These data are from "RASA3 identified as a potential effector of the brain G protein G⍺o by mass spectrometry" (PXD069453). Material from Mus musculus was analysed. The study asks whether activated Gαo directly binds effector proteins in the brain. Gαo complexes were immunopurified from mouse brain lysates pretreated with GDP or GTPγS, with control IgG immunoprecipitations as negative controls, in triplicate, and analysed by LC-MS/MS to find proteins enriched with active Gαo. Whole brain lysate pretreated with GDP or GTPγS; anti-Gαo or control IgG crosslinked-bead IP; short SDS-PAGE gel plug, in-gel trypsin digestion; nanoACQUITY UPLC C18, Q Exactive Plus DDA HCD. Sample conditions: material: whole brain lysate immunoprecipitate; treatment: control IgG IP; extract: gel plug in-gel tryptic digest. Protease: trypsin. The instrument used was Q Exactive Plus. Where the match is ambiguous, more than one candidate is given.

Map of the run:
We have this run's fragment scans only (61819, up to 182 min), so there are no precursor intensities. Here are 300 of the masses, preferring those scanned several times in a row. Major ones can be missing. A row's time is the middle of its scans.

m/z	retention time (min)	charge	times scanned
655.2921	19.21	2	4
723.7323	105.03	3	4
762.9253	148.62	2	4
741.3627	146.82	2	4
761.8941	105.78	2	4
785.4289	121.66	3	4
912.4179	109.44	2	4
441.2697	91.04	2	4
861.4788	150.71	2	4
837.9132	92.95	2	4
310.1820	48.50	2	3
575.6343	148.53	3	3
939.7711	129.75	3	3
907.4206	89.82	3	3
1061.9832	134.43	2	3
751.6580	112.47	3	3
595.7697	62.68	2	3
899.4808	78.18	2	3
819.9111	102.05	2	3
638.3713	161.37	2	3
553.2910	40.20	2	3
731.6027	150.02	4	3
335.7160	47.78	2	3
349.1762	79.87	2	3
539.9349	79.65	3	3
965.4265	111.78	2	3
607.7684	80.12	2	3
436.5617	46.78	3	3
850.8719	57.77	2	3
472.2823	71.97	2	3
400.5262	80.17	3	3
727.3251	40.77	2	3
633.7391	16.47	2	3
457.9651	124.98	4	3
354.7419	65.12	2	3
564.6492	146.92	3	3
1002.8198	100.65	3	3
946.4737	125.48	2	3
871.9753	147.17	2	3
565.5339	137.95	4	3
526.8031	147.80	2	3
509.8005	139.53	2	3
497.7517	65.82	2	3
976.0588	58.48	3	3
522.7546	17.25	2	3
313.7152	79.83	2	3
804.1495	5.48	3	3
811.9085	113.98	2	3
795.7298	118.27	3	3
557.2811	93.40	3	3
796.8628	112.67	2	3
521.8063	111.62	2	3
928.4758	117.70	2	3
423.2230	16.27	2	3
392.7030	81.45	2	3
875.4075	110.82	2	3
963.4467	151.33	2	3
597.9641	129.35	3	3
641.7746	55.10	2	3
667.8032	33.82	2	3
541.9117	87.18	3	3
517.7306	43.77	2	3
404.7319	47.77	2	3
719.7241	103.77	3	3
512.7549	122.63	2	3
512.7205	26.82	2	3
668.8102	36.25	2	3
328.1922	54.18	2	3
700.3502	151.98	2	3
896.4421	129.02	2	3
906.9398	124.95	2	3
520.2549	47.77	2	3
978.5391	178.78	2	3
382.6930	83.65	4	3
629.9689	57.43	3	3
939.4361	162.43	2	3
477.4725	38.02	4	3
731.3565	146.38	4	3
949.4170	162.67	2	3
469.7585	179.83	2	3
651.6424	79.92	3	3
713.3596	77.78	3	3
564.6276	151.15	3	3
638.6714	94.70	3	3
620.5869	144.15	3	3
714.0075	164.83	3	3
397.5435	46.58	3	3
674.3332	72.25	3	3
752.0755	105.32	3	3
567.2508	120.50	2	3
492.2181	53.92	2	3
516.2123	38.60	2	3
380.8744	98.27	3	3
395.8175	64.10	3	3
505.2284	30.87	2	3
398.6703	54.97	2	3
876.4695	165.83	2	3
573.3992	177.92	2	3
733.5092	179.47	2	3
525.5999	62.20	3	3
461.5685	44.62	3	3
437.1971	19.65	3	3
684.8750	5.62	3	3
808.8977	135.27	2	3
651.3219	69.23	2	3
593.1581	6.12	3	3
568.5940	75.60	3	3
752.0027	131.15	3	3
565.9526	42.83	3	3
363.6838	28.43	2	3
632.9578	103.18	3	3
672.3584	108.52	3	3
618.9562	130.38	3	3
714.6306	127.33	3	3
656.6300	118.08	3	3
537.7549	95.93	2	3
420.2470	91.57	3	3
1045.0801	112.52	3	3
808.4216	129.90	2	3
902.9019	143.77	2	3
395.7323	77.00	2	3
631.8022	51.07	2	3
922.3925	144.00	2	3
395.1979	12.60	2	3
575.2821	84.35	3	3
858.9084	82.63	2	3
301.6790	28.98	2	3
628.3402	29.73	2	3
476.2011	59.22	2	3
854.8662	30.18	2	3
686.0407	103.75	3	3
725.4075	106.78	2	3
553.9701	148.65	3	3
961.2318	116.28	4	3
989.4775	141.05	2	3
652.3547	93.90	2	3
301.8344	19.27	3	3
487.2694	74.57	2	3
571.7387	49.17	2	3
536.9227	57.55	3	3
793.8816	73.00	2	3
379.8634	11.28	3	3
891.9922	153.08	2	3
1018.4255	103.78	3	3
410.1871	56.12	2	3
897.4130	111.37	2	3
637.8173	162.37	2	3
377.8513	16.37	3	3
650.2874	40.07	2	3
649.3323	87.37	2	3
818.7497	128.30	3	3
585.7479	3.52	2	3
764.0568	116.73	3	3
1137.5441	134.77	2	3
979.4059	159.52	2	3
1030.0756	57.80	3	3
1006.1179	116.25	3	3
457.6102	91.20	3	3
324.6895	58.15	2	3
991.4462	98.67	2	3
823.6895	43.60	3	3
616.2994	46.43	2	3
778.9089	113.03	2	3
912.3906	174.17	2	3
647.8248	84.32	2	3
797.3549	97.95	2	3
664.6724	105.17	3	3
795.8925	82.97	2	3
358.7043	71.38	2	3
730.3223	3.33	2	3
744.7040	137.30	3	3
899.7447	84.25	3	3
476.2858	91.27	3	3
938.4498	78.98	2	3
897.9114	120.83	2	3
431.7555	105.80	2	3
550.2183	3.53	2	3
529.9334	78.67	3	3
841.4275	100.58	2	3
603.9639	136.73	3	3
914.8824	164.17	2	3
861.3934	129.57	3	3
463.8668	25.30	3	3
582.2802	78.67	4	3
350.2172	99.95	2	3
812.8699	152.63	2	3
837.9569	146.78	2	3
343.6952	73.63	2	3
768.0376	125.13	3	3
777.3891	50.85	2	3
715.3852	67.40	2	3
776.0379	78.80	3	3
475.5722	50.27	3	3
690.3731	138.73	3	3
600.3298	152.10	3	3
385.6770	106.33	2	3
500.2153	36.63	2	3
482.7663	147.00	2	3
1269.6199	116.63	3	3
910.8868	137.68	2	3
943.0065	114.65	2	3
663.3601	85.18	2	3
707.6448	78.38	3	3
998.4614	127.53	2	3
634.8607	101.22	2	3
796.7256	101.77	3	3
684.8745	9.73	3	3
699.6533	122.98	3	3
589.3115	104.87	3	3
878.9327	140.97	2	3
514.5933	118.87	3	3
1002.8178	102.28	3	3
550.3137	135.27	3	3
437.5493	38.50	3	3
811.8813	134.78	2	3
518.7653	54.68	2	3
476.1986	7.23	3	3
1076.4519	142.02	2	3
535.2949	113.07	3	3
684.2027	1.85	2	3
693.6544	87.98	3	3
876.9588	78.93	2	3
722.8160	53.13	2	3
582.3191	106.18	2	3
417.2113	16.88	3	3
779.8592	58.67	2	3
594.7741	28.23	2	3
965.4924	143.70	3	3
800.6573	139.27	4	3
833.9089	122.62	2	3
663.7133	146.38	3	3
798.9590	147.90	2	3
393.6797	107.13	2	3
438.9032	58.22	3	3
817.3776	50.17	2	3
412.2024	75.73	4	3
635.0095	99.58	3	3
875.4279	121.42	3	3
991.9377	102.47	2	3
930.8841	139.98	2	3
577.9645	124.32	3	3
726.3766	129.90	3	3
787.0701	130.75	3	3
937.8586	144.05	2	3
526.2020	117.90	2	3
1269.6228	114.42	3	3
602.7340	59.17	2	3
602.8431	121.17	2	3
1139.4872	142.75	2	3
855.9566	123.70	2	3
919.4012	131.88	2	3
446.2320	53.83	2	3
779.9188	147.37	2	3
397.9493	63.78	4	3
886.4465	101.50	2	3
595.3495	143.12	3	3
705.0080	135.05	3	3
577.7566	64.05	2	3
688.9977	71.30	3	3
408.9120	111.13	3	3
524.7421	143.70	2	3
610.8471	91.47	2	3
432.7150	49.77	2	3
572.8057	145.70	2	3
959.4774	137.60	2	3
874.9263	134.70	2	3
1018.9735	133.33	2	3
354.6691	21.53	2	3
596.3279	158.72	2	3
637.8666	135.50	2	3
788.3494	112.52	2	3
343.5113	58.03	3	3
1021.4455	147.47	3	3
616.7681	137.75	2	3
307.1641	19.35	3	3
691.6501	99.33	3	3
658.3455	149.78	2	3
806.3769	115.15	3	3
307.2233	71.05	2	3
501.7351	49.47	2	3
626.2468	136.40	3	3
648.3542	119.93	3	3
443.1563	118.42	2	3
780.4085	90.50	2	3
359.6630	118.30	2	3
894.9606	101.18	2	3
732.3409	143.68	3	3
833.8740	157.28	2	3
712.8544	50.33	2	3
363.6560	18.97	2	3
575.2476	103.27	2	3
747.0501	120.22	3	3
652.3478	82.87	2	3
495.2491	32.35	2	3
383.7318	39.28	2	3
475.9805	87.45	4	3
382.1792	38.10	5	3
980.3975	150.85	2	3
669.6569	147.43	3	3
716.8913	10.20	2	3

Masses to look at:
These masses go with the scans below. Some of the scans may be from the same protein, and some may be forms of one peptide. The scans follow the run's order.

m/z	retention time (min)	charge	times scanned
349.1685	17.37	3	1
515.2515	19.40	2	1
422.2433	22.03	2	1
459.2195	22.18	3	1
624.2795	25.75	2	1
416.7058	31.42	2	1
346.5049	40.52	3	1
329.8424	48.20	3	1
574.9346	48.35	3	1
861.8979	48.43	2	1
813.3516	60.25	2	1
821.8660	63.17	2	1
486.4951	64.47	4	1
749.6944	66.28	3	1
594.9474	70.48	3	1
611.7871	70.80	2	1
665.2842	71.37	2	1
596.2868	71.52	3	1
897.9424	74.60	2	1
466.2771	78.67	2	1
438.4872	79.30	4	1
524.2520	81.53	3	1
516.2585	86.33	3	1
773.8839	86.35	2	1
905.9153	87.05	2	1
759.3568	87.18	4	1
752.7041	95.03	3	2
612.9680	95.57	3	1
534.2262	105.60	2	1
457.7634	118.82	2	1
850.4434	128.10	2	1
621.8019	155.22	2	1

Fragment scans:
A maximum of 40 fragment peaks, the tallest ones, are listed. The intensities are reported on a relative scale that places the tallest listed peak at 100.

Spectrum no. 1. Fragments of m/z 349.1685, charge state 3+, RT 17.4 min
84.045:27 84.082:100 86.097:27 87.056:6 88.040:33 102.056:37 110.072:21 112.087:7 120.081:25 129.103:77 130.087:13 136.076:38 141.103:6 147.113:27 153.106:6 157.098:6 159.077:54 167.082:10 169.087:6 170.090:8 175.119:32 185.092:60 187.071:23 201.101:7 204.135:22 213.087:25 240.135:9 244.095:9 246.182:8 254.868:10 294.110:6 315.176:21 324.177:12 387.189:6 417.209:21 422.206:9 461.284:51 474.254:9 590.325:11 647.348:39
Assignments:
y1 175.119
y4 461.284
y5 590.325
y6 647.348
y6++ 324.177
y7+++ 240.135
y8++ 417.209
b2 213.087
a1 88.040
a2 185.092
internal DAG 244.095
imm. E-H2O 84.045
imm. K-NH3 84.082
imm. E 102.056
imm. R-NH3 112.087
Ranked matches:
#1 DPDAGEGTKR, secure, 99%

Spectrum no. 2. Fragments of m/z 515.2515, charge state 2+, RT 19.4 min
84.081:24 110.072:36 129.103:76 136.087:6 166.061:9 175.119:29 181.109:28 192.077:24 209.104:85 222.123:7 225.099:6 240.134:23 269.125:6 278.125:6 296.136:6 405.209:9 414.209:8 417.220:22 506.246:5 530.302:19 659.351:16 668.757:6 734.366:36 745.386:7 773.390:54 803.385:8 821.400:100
Assignments:
y1 175.119
y3 405.209
y6 734.366
y7 821.400
b2 209.104
b3 296.136
y7-H2O 803.385
b3-H2O 278.125
a2 181.109
parent-H2O++ 506.246
internal HS 225.099
imm. H 110.072
Ranked matches:
#1 AHSTVETER, secure, 99%

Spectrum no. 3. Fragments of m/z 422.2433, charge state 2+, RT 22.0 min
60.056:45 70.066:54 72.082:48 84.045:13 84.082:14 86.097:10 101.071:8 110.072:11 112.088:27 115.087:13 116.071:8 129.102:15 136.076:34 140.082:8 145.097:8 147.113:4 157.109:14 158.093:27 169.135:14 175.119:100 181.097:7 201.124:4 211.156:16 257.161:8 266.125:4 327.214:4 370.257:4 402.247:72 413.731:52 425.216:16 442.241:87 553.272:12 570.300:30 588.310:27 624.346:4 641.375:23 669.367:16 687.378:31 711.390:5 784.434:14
Assignments:
y1 175.119
y3 402.247
y5 588.310
y6 687.378
b3 327.214
b4 442.241
b5 570.300
b6 669.367
y1-H2O 157.109
y1-NH3 158.093
y2-NH3 257.161
b4-NH3 425.216
b5-NH3 553.272
a6 641.375
parent-NH3++ 413.731
imm. V 72.082
imm. Q-NH3 84.045
imm. Q 101.071
imm. R-NH3 112.088
Ranked matches:
#1 RVADQVR, secure, 99%

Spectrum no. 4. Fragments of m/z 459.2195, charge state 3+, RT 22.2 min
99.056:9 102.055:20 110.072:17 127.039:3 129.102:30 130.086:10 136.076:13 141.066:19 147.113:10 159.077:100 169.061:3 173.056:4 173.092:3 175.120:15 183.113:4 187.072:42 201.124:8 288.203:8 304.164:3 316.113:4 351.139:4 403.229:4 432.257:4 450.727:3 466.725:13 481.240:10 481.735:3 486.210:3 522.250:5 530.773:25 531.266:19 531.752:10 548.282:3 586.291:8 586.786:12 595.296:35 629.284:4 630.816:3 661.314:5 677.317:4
Assignments:
y1 147.113
y3 432.257
y7++ 481.240
y8++ 530.773
y9++ 595.296
y10++ 630.816
b2 187.072
b3 316.113
y1-H2O 129.102
y1-NH3 130.086
y9-H2O++ 586.291
y9-NH3++ 586.786
b2-H2O 169.061
a2 159.077
imm. E 102.055
Ranked matches:
#1 DAEVERDEERK, secure, 99%

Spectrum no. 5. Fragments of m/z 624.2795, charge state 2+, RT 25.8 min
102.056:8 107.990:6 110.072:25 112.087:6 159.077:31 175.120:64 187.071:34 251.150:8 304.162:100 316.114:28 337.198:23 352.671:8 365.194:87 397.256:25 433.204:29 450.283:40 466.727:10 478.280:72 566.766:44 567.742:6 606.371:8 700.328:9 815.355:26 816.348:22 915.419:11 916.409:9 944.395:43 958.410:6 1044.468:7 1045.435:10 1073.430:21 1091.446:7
Against scan 4, this peptide measures about 128.09 Da lighter. Shared peaks include that scan's b2 and b3. Shifted by that mass, divided by the ion's charge: that scan's y3 to 304.162 (y2 here), y8++ to 466.727 (y7++ here), y10++ to 566.766 (y9++ here).
Assignments:
y1 175.120
y2 304.162
y3 433.204
y5++ 352.671
y7++ 466.727
y9++ 566.766
b2 187.071
b3 316.114
b6 700.328
b7 815.355
b8 944.395
b9 1073.430
y6-NH3 816.348
y7-NH3 915.419
y8-NH3 1044.468
a2 159.077
imm. E 102.056
imm. R-NH3 112.087
Ranked matches:
#1 DAEVERDEER, secure, 99%

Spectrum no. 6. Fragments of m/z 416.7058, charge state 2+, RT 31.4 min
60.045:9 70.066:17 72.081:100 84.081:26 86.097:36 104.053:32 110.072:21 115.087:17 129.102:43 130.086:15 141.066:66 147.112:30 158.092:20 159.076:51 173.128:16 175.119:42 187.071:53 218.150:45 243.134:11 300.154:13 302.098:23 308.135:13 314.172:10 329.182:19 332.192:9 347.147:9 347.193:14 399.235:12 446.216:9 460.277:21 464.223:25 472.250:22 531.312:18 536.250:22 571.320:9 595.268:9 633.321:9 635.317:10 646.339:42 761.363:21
Assignments:
y1 147.112
y2 218.150
y3 347.193
y4 460.277
y5 531.312
y6 646.339
y7 761.363
b2 187.071
b3 302.098
y1-H2O 129.102
y1-NH3 130.086
y3-H2O 329.182
a2 159.076
internal DAL 300.154
internal ALE 314.172
imm. K-NH3 84.081
imm. L/I 86.097
Ranked matches:
#1 ADDALEAK, secure, 99%

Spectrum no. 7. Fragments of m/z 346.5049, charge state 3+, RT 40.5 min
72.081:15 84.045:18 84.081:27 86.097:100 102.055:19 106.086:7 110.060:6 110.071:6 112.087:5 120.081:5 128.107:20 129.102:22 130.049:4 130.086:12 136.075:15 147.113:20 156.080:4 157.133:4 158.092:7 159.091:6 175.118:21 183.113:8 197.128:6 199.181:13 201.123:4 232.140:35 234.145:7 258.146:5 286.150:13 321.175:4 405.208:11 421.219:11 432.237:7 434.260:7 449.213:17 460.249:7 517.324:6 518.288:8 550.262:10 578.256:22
Assignments:
y1 175.118
y2 232.140
y4 460.249
b2 286.150
b3 449.213
b4 578.256
y1-NH3 158.092
a3 421.219
a4 550.262
imm. E-H2O 84.045
imm. L/I 86.097
imm. E 102.055
imm. R-NH3 112.087
imm. Y 136.075
Ranked matches:
#1 REYEIDGR, secure, 98%

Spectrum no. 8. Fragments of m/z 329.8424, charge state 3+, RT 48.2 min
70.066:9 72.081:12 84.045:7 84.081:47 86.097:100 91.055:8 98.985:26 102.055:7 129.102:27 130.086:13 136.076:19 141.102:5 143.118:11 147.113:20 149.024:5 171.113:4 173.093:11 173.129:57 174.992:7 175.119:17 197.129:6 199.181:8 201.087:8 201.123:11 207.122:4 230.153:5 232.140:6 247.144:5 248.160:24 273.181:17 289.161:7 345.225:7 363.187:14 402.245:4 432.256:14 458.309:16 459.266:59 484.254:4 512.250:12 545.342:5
Assignments:
y1 147.113
y2 248.160
y3 363.187
b4 512.250
y1-H2O 129.102
y1-NH3 130.086
y2-H2O 230.153
y3-H2O++ 173.093
a4 484.254
imm. K-NH3 84.081
imm. L/I 86.097
imm. Y 136.076
Ranked matches:
#1 KYYGLDTK, secure, 99%

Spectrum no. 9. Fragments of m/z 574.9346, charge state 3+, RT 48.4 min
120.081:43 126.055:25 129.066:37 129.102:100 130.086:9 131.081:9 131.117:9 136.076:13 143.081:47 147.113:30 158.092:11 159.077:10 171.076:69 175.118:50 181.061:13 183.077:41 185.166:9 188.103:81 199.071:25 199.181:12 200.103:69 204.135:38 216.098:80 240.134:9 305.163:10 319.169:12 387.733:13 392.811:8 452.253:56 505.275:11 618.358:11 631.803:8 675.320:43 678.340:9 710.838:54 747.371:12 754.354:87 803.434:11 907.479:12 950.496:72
Assignments:
y1 175.118
y3 319.169
y5 505.275
y6 618.358
y7++ 387.733
y8++ 452.253
y11++ 631.803
y12++ 675.320
y13++ 710.838
y14++ 754.354
b2 216.098
y1-NH3 158.092
b2-NH3 199.071
a2 188.103
internal SA-CO 131.081
internal SA 159.077
Ranked matches:
#1 NTSASDEDERLSVGSR, secure, 99%

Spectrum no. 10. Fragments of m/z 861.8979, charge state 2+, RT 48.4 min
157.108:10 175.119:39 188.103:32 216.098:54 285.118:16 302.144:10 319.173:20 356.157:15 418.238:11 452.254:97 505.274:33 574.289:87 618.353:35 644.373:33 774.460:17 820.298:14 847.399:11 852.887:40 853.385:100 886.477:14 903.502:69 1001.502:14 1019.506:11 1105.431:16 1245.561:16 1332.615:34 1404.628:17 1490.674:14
The same neutral mass as scan 9, in a different charge state and at about the same time. Shared peaks include scan 9's b2, y1, y3, y5, y6 and y8++.
Assignments:
y1 175.119
y3 319.173
y4 418.238
y5 505.274
y6 618.353
y7 774.460
y8 903.502
y8++ 452.254
y10++ 574.289
b2 216.098
b8 820.298
b10 1105.431
b13 1404.628
y1-H2O 157.108
y3-NH3 302.144
y8-NH3 886.477
y9-NH3 1001.502
y11-NH3 1245.561
y12-NH3 1332.615
y14-NH3 1490.674
b3-H2O 285.118
b4-H2O 356.157
a2 188.103
parent-H2O++ 852.887
parent-NH3++ 853.385
Ranked matches:
#1 NTSASDEDERLSVGSR, secure, 99%

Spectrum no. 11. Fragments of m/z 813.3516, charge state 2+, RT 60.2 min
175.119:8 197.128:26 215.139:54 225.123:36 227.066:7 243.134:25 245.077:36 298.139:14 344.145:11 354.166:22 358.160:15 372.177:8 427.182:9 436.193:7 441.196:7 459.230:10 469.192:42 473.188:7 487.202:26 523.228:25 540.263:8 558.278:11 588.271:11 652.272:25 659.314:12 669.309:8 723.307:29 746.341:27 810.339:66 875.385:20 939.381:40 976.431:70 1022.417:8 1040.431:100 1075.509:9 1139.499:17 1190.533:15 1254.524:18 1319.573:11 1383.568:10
Assignments:
y1 175.119
y3 436.193
y4 523.228
y5 652.272
y6 723.307
y7 810.339
y8 939.381
y9 1040.431
y10 1139.499
y11 1254.524
y12 1383.568
b2 243.134
b3 372.177
b4 487.202
y4-CH4SO 459.230
y5-CH4SO 588.271
y6-CH4SO 659.314
y7-CH4SO 746.341
y8-CH4SO 875.385
y9-CH4SO 976.431
y9-H2O 1022.417
y11-CH4SO 1190.533
y12-CH4SO 1319.573
b2-H2O 225.123
b3-H2O 354.166
b4-H2O 469.192
b6-H2O 669.309
a2 215.139
internal ED-H2O 227.066
internal ED 245.077
internal EDV 344.145
internal LED 358.160
Ranked matches:
#1 ELEDVTESAESM[+15.9949]NR, secure, 99%

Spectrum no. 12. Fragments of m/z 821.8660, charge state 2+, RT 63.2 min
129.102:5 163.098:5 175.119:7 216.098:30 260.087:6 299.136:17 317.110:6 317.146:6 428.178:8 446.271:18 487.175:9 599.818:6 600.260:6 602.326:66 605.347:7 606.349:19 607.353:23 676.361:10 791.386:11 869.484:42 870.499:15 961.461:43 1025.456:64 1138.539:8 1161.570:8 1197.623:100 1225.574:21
Assignments:
y1 175.119
y4 446.271
y6 676.361
y7 791.386
y9 1025.456
y10 1138.539
y11 1225.574
b4 317.110
y9-CH4SO 961.461
y11-CH4SO 1161.570
b6-H2O 487.175
b7-H2O 600.260
internal SGD 260.087
Ranked matches:
#1 GSGDTSISM[+15.9949]DTEASIR, secure, 99%
Likely also present: SQTEPGSSPGIPSGVSR, charge 2, m/z 821.90; its peaks: b2 216.098, b3 317.146, y6 602.326, y9 869.484, y13 1197.623

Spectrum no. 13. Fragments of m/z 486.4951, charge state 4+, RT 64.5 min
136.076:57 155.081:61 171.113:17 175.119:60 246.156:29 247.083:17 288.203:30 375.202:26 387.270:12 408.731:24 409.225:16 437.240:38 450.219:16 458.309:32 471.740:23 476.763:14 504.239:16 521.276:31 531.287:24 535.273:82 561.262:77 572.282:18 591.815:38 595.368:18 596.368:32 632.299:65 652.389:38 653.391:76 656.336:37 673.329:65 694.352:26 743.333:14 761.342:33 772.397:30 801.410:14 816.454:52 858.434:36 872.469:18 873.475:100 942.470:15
Assignments:
y1 175.119
y2 246.156
y3 375.202
y4 504.239
y5 561.262
y6 632.299
y7 761.342
b7++ 450.219
b9++ 535.273
b10++ 591.815
b11++ 656.336
y7-H2O 743.333
Ranked matches:
#1 RRQEEEAAVLEAGEEAR, secure, 99%

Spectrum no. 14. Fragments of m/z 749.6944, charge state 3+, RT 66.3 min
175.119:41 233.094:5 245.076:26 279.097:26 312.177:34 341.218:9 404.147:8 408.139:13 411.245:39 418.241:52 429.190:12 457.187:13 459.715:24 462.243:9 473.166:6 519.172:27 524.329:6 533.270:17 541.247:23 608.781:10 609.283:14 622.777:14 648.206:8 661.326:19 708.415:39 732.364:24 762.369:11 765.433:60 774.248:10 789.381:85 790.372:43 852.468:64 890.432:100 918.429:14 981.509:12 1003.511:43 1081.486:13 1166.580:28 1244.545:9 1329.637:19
Assignments:
y1 175.119
y4 418.241
y5 533.270
y6 661.326
y7 732.364
y8 789.381
y9 890.432
y10 1003.511
y11 1166.580
y12 1329.637
b2 233.094
b4 457.187
b7 790.372
b8 918.429
b8++ 459.715
b9 1081.486
b9++ 541.247
b10 1244.545
b10++ 622.777
a4 429.190
a7 762.369
internal PVHQ 462.243
Ranked matches:
#1 MTSHPVHQYYLTGAQDGSVR, secure, 99%

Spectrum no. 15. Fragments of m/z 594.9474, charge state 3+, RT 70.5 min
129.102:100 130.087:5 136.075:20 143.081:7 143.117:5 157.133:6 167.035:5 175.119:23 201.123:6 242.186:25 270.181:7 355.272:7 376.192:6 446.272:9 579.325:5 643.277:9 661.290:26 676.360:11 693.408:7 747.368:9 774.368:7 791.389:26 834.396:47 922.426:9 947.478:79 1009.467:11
Relative to scan 12, this peptide measures about 140.10 Da heavier. Shared peaks include scan 12's y1, y4, y6 and y7.
Assignments:
y1 175.119
y4 446.272
y6 676.360
y7 791.389
y8 922.426
y9 1009.467
b7 661.290
b8 774.368
b7-H2O 643.277
Ranked matches:
#1 RGSGDTSISMDTEASIR, probable, 90%

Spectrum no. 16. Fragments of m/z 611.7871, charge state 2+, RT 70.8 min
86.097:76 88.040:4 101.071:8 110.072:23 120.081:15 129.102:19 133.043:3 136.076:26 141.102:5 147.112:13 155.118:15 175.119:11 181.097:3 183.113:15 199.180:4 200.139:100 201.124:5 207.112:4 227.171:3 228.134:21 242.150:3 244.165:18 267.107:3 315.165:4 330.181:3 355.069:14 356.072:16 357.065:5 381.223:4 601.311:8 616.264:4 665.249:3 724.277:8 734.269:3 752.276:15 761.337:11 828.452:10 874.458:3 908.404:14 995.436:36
Assignments:
y1 147.112
y2 244.165
y3 381.223
y5 601.311
y6 761.337
y7 908.404
y8 995.436
b2 228.134
b3 315.165
y1-H2O 129.102
a2 200.139
internal IS-H2O 183.113
internal IS 201.124
imm. L/I 86.097
imm. H 110.072
imm. F 120.081
imm. C(cam) 133.043
imm. Y 136.076
Ranked matches:
#1 NISFC[+57.0215]GYHPK, secure, 99%

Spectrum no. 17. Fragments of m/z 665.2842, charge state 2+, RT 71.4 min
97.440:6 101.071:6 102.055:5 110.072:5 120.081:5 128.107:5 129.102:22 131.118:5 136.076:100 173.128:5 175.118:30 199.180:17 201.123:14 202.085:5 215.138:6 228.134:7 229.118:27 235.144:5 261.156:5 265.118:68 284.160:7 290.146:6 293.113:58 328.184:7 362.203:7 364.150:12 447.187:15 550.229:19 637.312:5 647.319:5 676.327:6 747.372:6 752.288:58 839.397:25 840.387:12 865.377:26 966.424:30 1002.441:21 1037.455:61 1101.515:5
Assignments:
y1 175.118
y2 290.146
y4 550.229
y6 752.288
y7 865.377
y8 966.424
y9 1037.455
b2 293.113
b3 364.150
b4-H2O 447.187
a2 265.118
internal IS-CO 173.128
internal IS 201.123
internal TI 215.138
imm. E 102.055
imm. Y 136.076
Ranked matches:
#1 YEATISDMEDR, secure, 99%

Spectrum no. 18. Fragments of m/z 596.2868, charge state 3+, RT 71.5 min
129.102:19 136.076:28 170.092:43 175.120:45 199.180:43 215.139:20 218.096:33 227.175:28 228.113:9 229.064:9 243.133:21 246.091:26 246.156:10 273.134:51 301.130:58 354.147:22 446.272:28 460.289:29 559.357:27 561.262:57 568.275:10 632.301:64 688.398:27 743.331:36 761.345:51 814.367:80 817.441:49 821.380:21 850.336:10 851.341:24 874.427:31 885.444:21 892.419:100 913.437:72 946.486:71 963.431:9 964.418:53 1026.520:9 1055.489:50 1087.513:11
Relative to scan 13, the neutral mass is about 156.11 Da lighter. The peaks in common include that scan's y1, y2, y5, y6 and y7.
Assignments:
y1 175.120
y2 246.156
y5 561.262
y6 632.301
y7 761.345
y8 874.427
b6 743.331
b7 814.367
b8 913.437
b9 1026.520
a8 885.444
Ranked matches:
#1 RQEEEAAVLEAGEEAR, probable, 90%

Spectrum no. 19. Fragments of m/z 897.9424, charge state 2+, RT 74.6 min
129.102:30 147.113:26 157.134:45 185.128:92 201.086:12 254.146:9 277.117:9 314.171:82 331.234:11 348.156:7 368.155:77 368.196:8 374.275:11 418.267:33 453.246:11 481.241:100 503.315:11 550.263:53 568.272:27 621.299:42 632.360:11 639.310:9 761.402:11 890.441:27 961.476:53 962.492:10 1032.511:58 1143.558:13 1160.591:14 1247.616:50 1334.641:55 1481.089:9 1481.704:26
Assignments:
y1 147.113
y3 374.275
y4 503.315
y5 632.360
y6 761.402
y7 890.441
y8 961.476
y8++ 481.241
y9 1032.511
y10 1160.591
y11 1247.616
y12 1334.641
y13 1481.704
b2 185.128
b3 314.171
y1-H2O 129.102
y10-NH3 1143.558
a2 157.134
internal AE 201.086
internal EF 277.117
internal AEF 348.156
Ranked matches:
#1 LAEFSSQAAEEEEKVK, secure, 99%

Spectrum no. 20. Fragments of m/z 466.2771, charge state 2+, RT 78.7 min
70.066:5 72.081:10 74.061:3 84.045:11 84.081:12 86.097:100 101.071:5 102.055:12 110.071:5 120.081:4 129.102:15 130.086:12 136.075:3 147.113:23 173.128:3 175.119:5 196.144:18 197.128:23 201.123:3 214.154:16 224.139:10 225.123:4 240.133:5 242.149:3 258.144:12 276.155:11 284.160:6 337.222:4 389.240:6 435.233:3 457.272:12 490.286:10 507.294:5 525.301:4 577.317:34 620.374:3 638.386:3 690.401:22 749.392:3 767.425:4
Assignments:
y1 147.113
y2 276.155
y3 389.240
y4 490.286
y5 577.317
y6 690.401
b2 242.149
y1-H2O 129.102
y1-NH3 130.086
y2-H2O 258.144
b2-H2O 224.139
b2-NH3 225.123
b3-H2O 337.222
b5-H2O 525.301
b6-H2O 638.386
b7-H2O 767.425
a1 101.071
a2 214.154
parent-H2O++ 457.272
internal LS-CO 173.128
internal LS 201.123
imm. T 74.061
imm. E-H2O 84.045
imm. K-NH3 84.081
imm. L/I 86.097
imm. E 102.055
Ranked matches:
#1 QLLSTLEK, secure, 99%

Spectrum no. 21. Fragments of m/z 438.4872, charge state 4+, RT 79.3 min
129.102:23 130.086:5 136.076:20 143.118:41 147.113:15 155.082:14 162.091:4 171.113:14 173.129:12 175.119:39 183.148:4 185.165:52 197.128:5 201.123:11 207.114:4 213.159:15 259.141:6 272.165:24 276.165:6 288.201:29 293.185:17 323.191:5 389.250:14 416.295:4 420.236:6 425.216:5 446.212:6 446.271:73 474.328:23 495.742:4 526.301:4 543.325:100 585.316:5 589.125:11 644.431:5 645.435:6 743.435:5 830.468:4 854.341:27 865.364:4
Assignments:
y1 175.119
y2 276.165
y3 389.250
y4 446.271
y5 543.325
y5++ 272.165
y7 743.435
y8 830.468
b2 213.159
y2-NH3 259.141
y5-NH3 526.301
b9-H2O++ 495.742
a2 185.165
internal GL-CO 143.118
internal PG 155.082
internal GL 171.113
internal LS-CO 173.129
internal LS 201.123
internal LSSH 425.216
Ranked matches:
#1 VLSSHLM[+15.9949]HSSLPGLTR, secure, 99%

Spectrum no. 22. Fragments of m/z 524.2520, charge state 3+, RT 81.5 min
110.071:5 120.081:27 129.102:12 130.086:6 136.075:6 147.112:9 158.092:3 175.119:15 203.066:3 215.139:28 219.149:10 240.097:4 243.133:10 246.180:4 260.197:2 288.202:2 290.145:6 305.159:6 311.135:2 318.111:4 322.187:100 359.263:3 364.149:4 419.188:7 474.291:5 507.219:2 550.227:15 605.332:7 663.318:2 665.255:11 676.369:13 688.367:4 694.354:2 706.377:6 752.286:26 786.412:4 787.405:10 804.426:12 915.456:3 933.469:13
Compared with scan 17, this peptide measures about 241.18 Da heavier. The peaks in common include scan 17's y1, y2, y4 and y6. Moved by the same mass: scan 17's b3 to 605.332 (b5 here).
Assignments:
y1 175.119
y2 290.145
y3 419.188
y4 550.227
y5 665.255
y6 752.286
b5 605.332
b6 706.377
y1-NH3 158.092
b6-H2O 688.367
internal YEA 364.149
imm. Y 136.075
Ranked matches:
#1 LKYEATISDMEDR, secure, 99%
Likely also present: IEQAMDLVK, charge 2, m/z 523.78; its peaks: y1 147.112, b2 243.133, y2 246.180, y3 359.263, y4 474.291, y6 676.369, y7 804.426, y8 933.469

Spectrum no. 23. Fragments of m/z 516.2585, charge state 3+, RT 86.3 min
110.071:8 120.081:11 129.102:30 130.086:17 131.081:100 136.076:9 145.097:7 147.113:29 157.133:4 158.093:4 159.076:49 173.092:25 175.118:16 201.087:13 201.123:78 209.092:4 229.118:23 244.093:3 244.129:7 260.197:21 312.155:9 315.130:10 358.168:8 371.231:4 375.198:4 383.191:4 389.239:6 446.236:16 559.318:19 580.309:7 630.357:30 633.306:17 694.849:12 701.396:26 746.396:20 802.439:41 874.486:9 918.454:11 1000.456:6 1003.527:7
Assignments:
y1 147.113
y2 260.197
y3 389.239
y5 633.306
y6 746.396
y7 874.486
y8 1003.527
y12++ 694.849
b2 159.076
y1-H2O 129.102
y1-NH3 130.086
y3-H2O 371.231
a2 131.081
internal AE-CO 173.092
internal AE 201.087
internal EN 244.093
internal AEN 315.130
Ranked matches:
#1 SAAENAEKIEDELK, secure, 99%
Likely also present: DITAALAAER, charge 2, m/z 515.78; its peaks: y1 175.118, b2 229.118, y3 375.198, y4 446.236, y5 559.318, y6 630.357, y7 701.396, y8 802.439

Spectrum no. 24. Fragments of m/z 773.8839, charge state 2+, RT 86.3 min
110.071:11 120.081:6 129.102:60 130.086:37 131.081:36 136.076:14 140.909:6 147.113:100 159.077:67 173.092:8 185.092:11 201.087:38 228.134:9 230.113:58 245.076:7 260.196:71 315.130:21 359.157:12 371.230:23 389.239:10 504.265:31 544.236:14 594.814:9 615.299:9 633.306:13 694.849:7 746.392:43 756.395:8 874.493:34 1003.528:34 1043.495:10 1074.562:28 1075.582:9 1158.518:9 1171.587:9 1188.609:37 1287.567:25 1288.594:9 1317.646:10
Same neutral mass as scan 23, at another charge and at about the same time. Shared peaks include that scan's y1, y2, y3, y5, y6, y7, y8 and y12++.
Assignments:
y1 147.113
y2 260.196
y3 389.239
y4 504.265
y5 633.306
y6 746.392
y7 874.493
y8 1003.528
y9 1074.562
y10 1188.609
y10++ 594.814
y11 1317.646
y12++ 694.849
b2 159.077
b3 230.113
b4 359.157
b6 544.236
b10 1043.495
b11 1158.518
b12 1287.567
y1-H2O 129.102
y1-NH3 130.086
y3-H2O 371.230
y5-H2O 615.299
y10-NH3 1171.587
a2 131.081
internal AE-CO 173.092
internal AE 201.087
internal ED 245.076
internal AEN 315.130
Ranked matches:
#1 SAAENAEKIEDELK, secure, 99%

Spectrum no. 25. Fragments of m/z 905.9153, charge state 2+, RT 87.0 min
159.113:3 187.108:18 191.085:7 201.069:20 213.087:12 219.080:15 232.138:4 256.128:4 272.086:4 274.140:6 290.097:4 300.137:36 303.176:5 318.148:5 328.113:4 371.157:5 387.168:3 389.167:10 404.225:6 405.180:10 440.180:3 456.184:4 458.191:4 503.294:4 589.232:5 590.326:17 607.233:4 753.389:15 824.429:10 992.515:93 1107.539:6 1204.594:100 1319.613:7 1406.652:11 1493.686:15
Assignments:
y2 232.138
y3 303.176
y4 404.225
y5 503.294
y6 590.326
y7 753.389
y8 824.429
y10 992.515
y11 1107.539
y12 1204.594
y13 1319.613
y14 1406.652
y15 1493.686
b2 219.080
b3 318.148
b4 405.180
b6 607.233
b2-H2O 201.069
b3-H2O 300.137
b4-H2O 387.168
b6-H2O 589.232
a2 191.085
internal SV-CO 159.113
internal SV 187.108
internal DP 213.087
internal SVS-H2O 256.128
internal SSD-H2O 272.086
internal SVS 274.140
internal SSD 290.097
internal DPD 328.113
internal VSSD 389.167
Ranked matches:
#1 MSVSSDPDPAAYSVTAGR, secure, 99%

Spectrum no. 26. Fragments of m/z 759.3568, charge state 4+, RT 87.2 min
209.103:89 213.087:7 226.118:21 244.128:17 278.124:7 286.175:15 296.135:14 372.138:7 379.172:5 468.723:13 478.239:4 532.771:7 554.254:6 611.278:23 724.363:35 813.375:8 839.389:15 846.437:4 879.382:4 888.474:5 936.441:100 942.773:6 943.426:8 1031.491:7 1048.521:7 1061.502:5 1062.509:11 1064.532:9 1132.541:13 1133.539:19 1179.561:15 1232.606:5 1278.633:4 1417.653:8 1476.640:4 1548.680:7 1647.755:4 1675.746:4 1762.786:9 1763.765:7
Assignments:
y4 554.254
y5 611.278
y6 724.363
y7 839.389
y8 936.441
y8++ 468.723
y9 1064.532
y9++ 532.771
y10 1179.561
y11 1278.633
y24+++ 942.773
b2 209.103
b3 296.135
b14++ 813.375
b3-H2O 278.124
b4-H2O 379.172
b5-H2O 478.239
internal PD 213.087
internal DK 244.128
Ranked matches:
#1 AHSTVETERLDQEEMVDKPDIGSYER, probable, 90%

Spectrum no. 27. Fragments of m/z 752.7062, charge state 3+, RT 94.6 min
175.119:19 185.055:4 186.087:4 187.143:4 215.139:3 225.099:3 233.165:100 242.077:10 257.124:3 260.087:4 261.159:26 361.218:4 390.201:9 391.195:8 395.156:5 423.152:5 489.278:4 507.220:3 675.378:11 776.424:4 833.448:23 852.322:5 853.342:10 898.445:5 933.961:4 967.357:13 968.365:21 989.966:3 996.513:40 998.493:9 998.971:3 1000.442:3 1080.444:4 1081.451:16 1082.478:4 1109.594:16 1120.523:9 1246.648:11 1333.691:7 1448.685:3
Assignments:
y1 175.119
y3 361.218
y4 489.278
y6 675.378
y7 776.424
y8 833.448
y9 996.513
y10 1109.594
y11 1246.648
y12 1333.691
y16++ 898.445
y17++ 933.961
b2 261.159
b3 390.201
y18-NH3++ 989.966
a2 233.165
internal GQ 186.087
internal SH 225.099
internal AGQ 257.124
Ranked matches:
#1 FIEAGQYNSHLYGTSVQSVR, secure, 99%

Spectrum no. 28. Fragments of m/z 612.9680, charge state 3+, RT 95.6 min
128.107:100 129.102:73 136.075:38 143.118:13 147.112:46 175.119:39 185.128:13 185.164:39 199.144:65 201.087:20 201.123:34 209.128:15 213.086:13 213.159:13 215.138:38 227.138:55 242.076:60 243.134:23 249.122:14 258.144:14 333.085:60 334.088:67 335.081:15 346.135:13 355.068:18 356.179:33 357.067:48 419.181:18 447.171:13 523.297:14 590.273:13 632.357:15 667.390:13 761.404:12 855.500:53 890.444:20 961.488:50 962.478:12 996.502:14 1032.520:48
Against scan 19, the neutral mass is about 42.01 Da heavier. Shared peaks include scan 19's y1, y5, y6, y7, y8 and y9. Moved by the same mass: scan 19's b2 to 227.138, b3 to 356.179.
Assignments:
y1 147.112
y5 632.357
y6 761.404
y7 890.444
y8 961.488
y9 1032.520
b2 227.138
b3 356.179
b5 590.273
y1-H2O 129.102
b2-H2O 209.128
a1 128.107
a2 199.144
Ranked matches:
#1 [+42.0106]-LAEFSSQAAEEEEKVK, probable, 85%

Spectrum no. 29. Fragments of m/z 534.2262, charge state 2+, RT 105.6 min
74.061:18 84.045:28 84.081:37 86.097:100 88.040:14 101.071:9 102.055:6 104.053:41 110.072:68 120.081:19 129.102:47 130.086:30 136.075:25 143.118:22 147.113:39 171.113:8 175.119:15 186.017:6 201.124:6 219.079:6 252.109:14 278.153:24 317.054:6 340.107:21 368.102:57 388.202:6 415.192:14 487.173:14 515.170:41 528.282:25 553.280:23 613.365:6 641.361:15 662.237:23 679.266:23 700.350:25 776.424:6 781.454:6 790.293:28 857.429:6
Assignments:
y1 147.113
y2 278.153
y4 553.280
y5 700.350
b3 368.102
b4 515.170
b5 662.237
b6 790.293
y1-H2O 129.102
y1-NH3 130.086
y3-H2O 388.202
a3 340.107
a4 487.173
imm. Q-NH3 84.045
imm. K-NH3 84.081
imm. Q 101.071
imm. M 104.053
imm. H 110.072
imm. F 120.081
Ranked matches:
#1 C[+39.9949]SHFFQMK, favoured, 70%

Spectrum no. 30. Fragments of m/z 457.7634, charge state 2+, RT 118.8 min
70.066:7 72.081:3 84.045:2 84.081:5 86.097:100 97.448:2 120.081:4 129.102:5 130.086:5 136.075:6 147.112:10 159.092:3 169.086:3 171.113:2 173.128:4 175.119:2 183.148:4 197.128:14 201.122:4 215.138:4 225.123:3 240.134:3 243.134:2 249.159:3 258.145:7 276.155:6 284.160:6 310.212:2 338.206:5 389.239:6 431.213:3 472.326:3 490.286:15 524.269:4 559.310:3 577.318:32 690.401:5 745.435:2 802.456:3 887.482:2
Compared with scan 20, the neutral mass is about 17.03 Da lighter. Shared peaks include scan 20's y1, y2, y3, y4, y5 and y6. Moved by the same mass: that scan's b2 to 225.123.
Assignments:
y1 147.112
y2 276.155
y3 389.239
y4 490.286
y5 577.318
y6 690.401
b2 225.123
b3 338.206
y1-H2O 129.102
y1-NH3 130.086
y2-H2O 258.145
y5-H2O 559.310
a1 84.045
a2 197.128
a3 310.212
internal LS-CO 173.128
internal LS 201.122
internal TL 215.138
internal LE 243.134
internal STLE 431.213
imm. K-NH3 84.081
imm. L/I 86.097
Ranked matches:
#1 [-17.0265]-QLLSTLEK, secure, 99%

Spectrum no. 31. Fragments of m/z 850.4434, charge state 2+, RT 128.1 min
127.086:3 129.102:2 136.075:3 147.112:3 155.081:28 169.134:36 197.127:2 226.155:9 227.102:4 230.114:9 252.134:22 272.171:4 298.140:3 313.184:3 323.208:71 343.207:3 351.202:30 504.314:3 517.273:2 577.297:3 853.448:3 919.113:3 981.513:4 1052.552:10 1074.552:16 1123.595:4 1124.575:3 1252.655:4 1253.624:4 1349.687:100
Assignments:
y2 272.171
y3 343.207
y7 853.448
y8 981.513
y9 1052.552
y10 1123.595
y12 1349.687
b2 155.081
b3 252.134
b4 351.202
b6 577.297
a2 127.086
a4 323.208
internal PV-CO 169.134
internal PV 197.127
internal PE 227.102
internal PEA 298.140
imm. Y 136.075
Ranked matches:
#1 PGPVPEAAQSFLYAPR, secure, 99%

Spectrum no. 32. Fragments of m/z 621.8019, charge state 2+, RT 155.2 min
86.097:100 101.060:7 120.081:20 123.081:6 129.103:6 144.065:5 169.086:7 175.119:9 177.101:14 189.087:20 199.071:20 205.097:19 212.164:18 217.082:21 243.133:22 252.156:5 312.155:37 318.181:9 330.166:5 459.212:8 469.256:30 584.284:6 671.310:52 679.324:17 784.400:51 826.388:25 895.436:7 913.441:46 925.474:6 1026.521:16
Assignments:
y1 175.119
y3 469.256
y4 584.284
y5 671.310
y6 784.400
y7 913.441
y8 1026.521
b2 217.082
b3 330.166
b4 459.212
y7-H2O 895.436
b2-H2O 199.071
b3-H2O 312.155
a2 189.087
internal LE 243.133
imm. L/I 86.097
imm. F 120.081
Ranked matches:
#1 DTLEISDFFR, secure, 99%

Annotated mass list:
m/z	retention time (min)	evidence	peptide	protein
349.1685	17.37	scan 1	DPDAGEGTKR	Dmxl2
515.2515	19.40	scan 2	AHSTVETER	Dmxl2
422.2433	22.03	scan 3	RVADQVR	Myh14
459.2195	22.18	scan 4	DAEVERDEERK	Myh14
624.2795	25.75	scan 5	DAEVERDEER	Myh14
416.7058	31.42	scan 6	ADDALEAK	Mapk8ip1
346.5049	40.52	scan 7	REYEIDGR	Dlg4
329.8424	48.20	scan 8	KYYGLDTK	Lrrfip1 (or a close relative)
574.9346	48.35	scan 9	NTSASDEDERLSVGSR	Lrrfip1 (or a close relative)
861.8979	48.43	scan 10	NTSASDEDERLSVGSR	Lrrfip1 (or a close relative)
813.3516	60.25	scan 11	ELEDVTESAESM[+15.9949]NR	Myh14
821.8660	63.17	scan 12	GSGDTSISM[+15.9949]DTEASIR	Lrrfip1 (or a close relative)
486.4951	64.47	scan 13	RRQEEEAAVLEAGEEAR	Myh14
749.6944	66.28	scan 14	MTSHPVHQYYLTGAQDGSVR	Dmxl2
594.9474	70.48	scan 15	RGSGDTSISMDTEASIR	Lrrfip1 (or a close relative)
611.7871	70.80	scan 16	NISFC[+57.0215]GYHPK	Mapk8ip1
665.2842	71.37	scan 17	YEATISDMEDR	Myh14
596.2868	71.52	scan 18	RQEEEAAVLEAGEEAR	Myh14
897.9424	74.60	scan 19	LAEFSSQAAEEEEKVK	Myh14
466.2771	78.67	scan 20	QLLSTLEK	Myh14
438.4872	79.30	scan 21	VLSSHLM[+15.9949]HSSLPGLTR	Dmxl2
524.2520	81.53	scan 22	LKYEATISDMEDR	Myh14
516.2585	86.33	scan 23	SAAENAEKIEDELK	Lrrfip1 (or a close relative)
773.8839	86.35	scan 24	SAAENAEKIEDELK	Lrrfip1 (or a close relative)
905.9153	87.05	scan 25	MSVSSDPDPAAYSVTAGR	Mapk8ip1
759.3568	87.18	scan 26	AHSTVETERLDQEEMVDKPDIGSYER	Dmxl2
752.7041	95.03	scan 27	FIEAGQYNSHLYGTSVQSVR	Dlg4
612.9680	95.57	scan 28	[+42.0106]-LAEFSSQAAEEEEKVK	Myh14
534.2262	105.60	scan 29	C[+39.9949]SHFFQMK (uncertain)	Mapk8ip2, if the peptide is right
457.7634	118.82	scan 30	[-17.0265]-QLLSTLEK	Myh14
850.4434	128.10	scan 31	PGPVPEAAQSFLYAPR	Myh14
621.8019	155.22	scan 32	DTLEISDFFR	Itpka

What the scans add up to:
- Scans 1, 2, 14, 21 and 26: 5 peptides of DmX-like protein 2 (Dmxl2, Q8BPN8). These scans cover residues 1383-1392, 1512-1527, 2096-2121 and 2765-2784 of its 3032 residues.
- Scans 3, 4, 5, 11, 13, 17, 18, 19, 20, 22, 28, 30 and 31: 11 peptides of Myosin-14 (Myh14, Q6URW6). These scans cover residues 17-32, 1029-1044, 1051-1063, 1399-1415, 1462-1469, 1621-1631, 1884-1890 and 1927-1940 of its 2000 residues.
- Scans 6, 16 and 25: 3 peptides of C-Jun-amino-terminal kinase-interacting protein 1 (Mapk8ip1, Q9WVI9). These scans cover residues 303-320, 620-627 and 639-648 of its 707 residues.
- Scans 7 and 27: 2 peptides of Disks large homolog 4 (Dlg4, Q62108). These scans cover residues 571-578 and 598-617 of its 724 residues.
- Scans 8, 9, 10, 12, 15, 23 and 24: 5 peptides of Isoform 2 of Leucine-rich repeat flightless-interacting protein 1 (Lrrfip1, Q3UZ39-2). These scans cover residues 58-65, 86-101, 234-250 and 570-583 of its 628 residues. Each could also come from a close relative.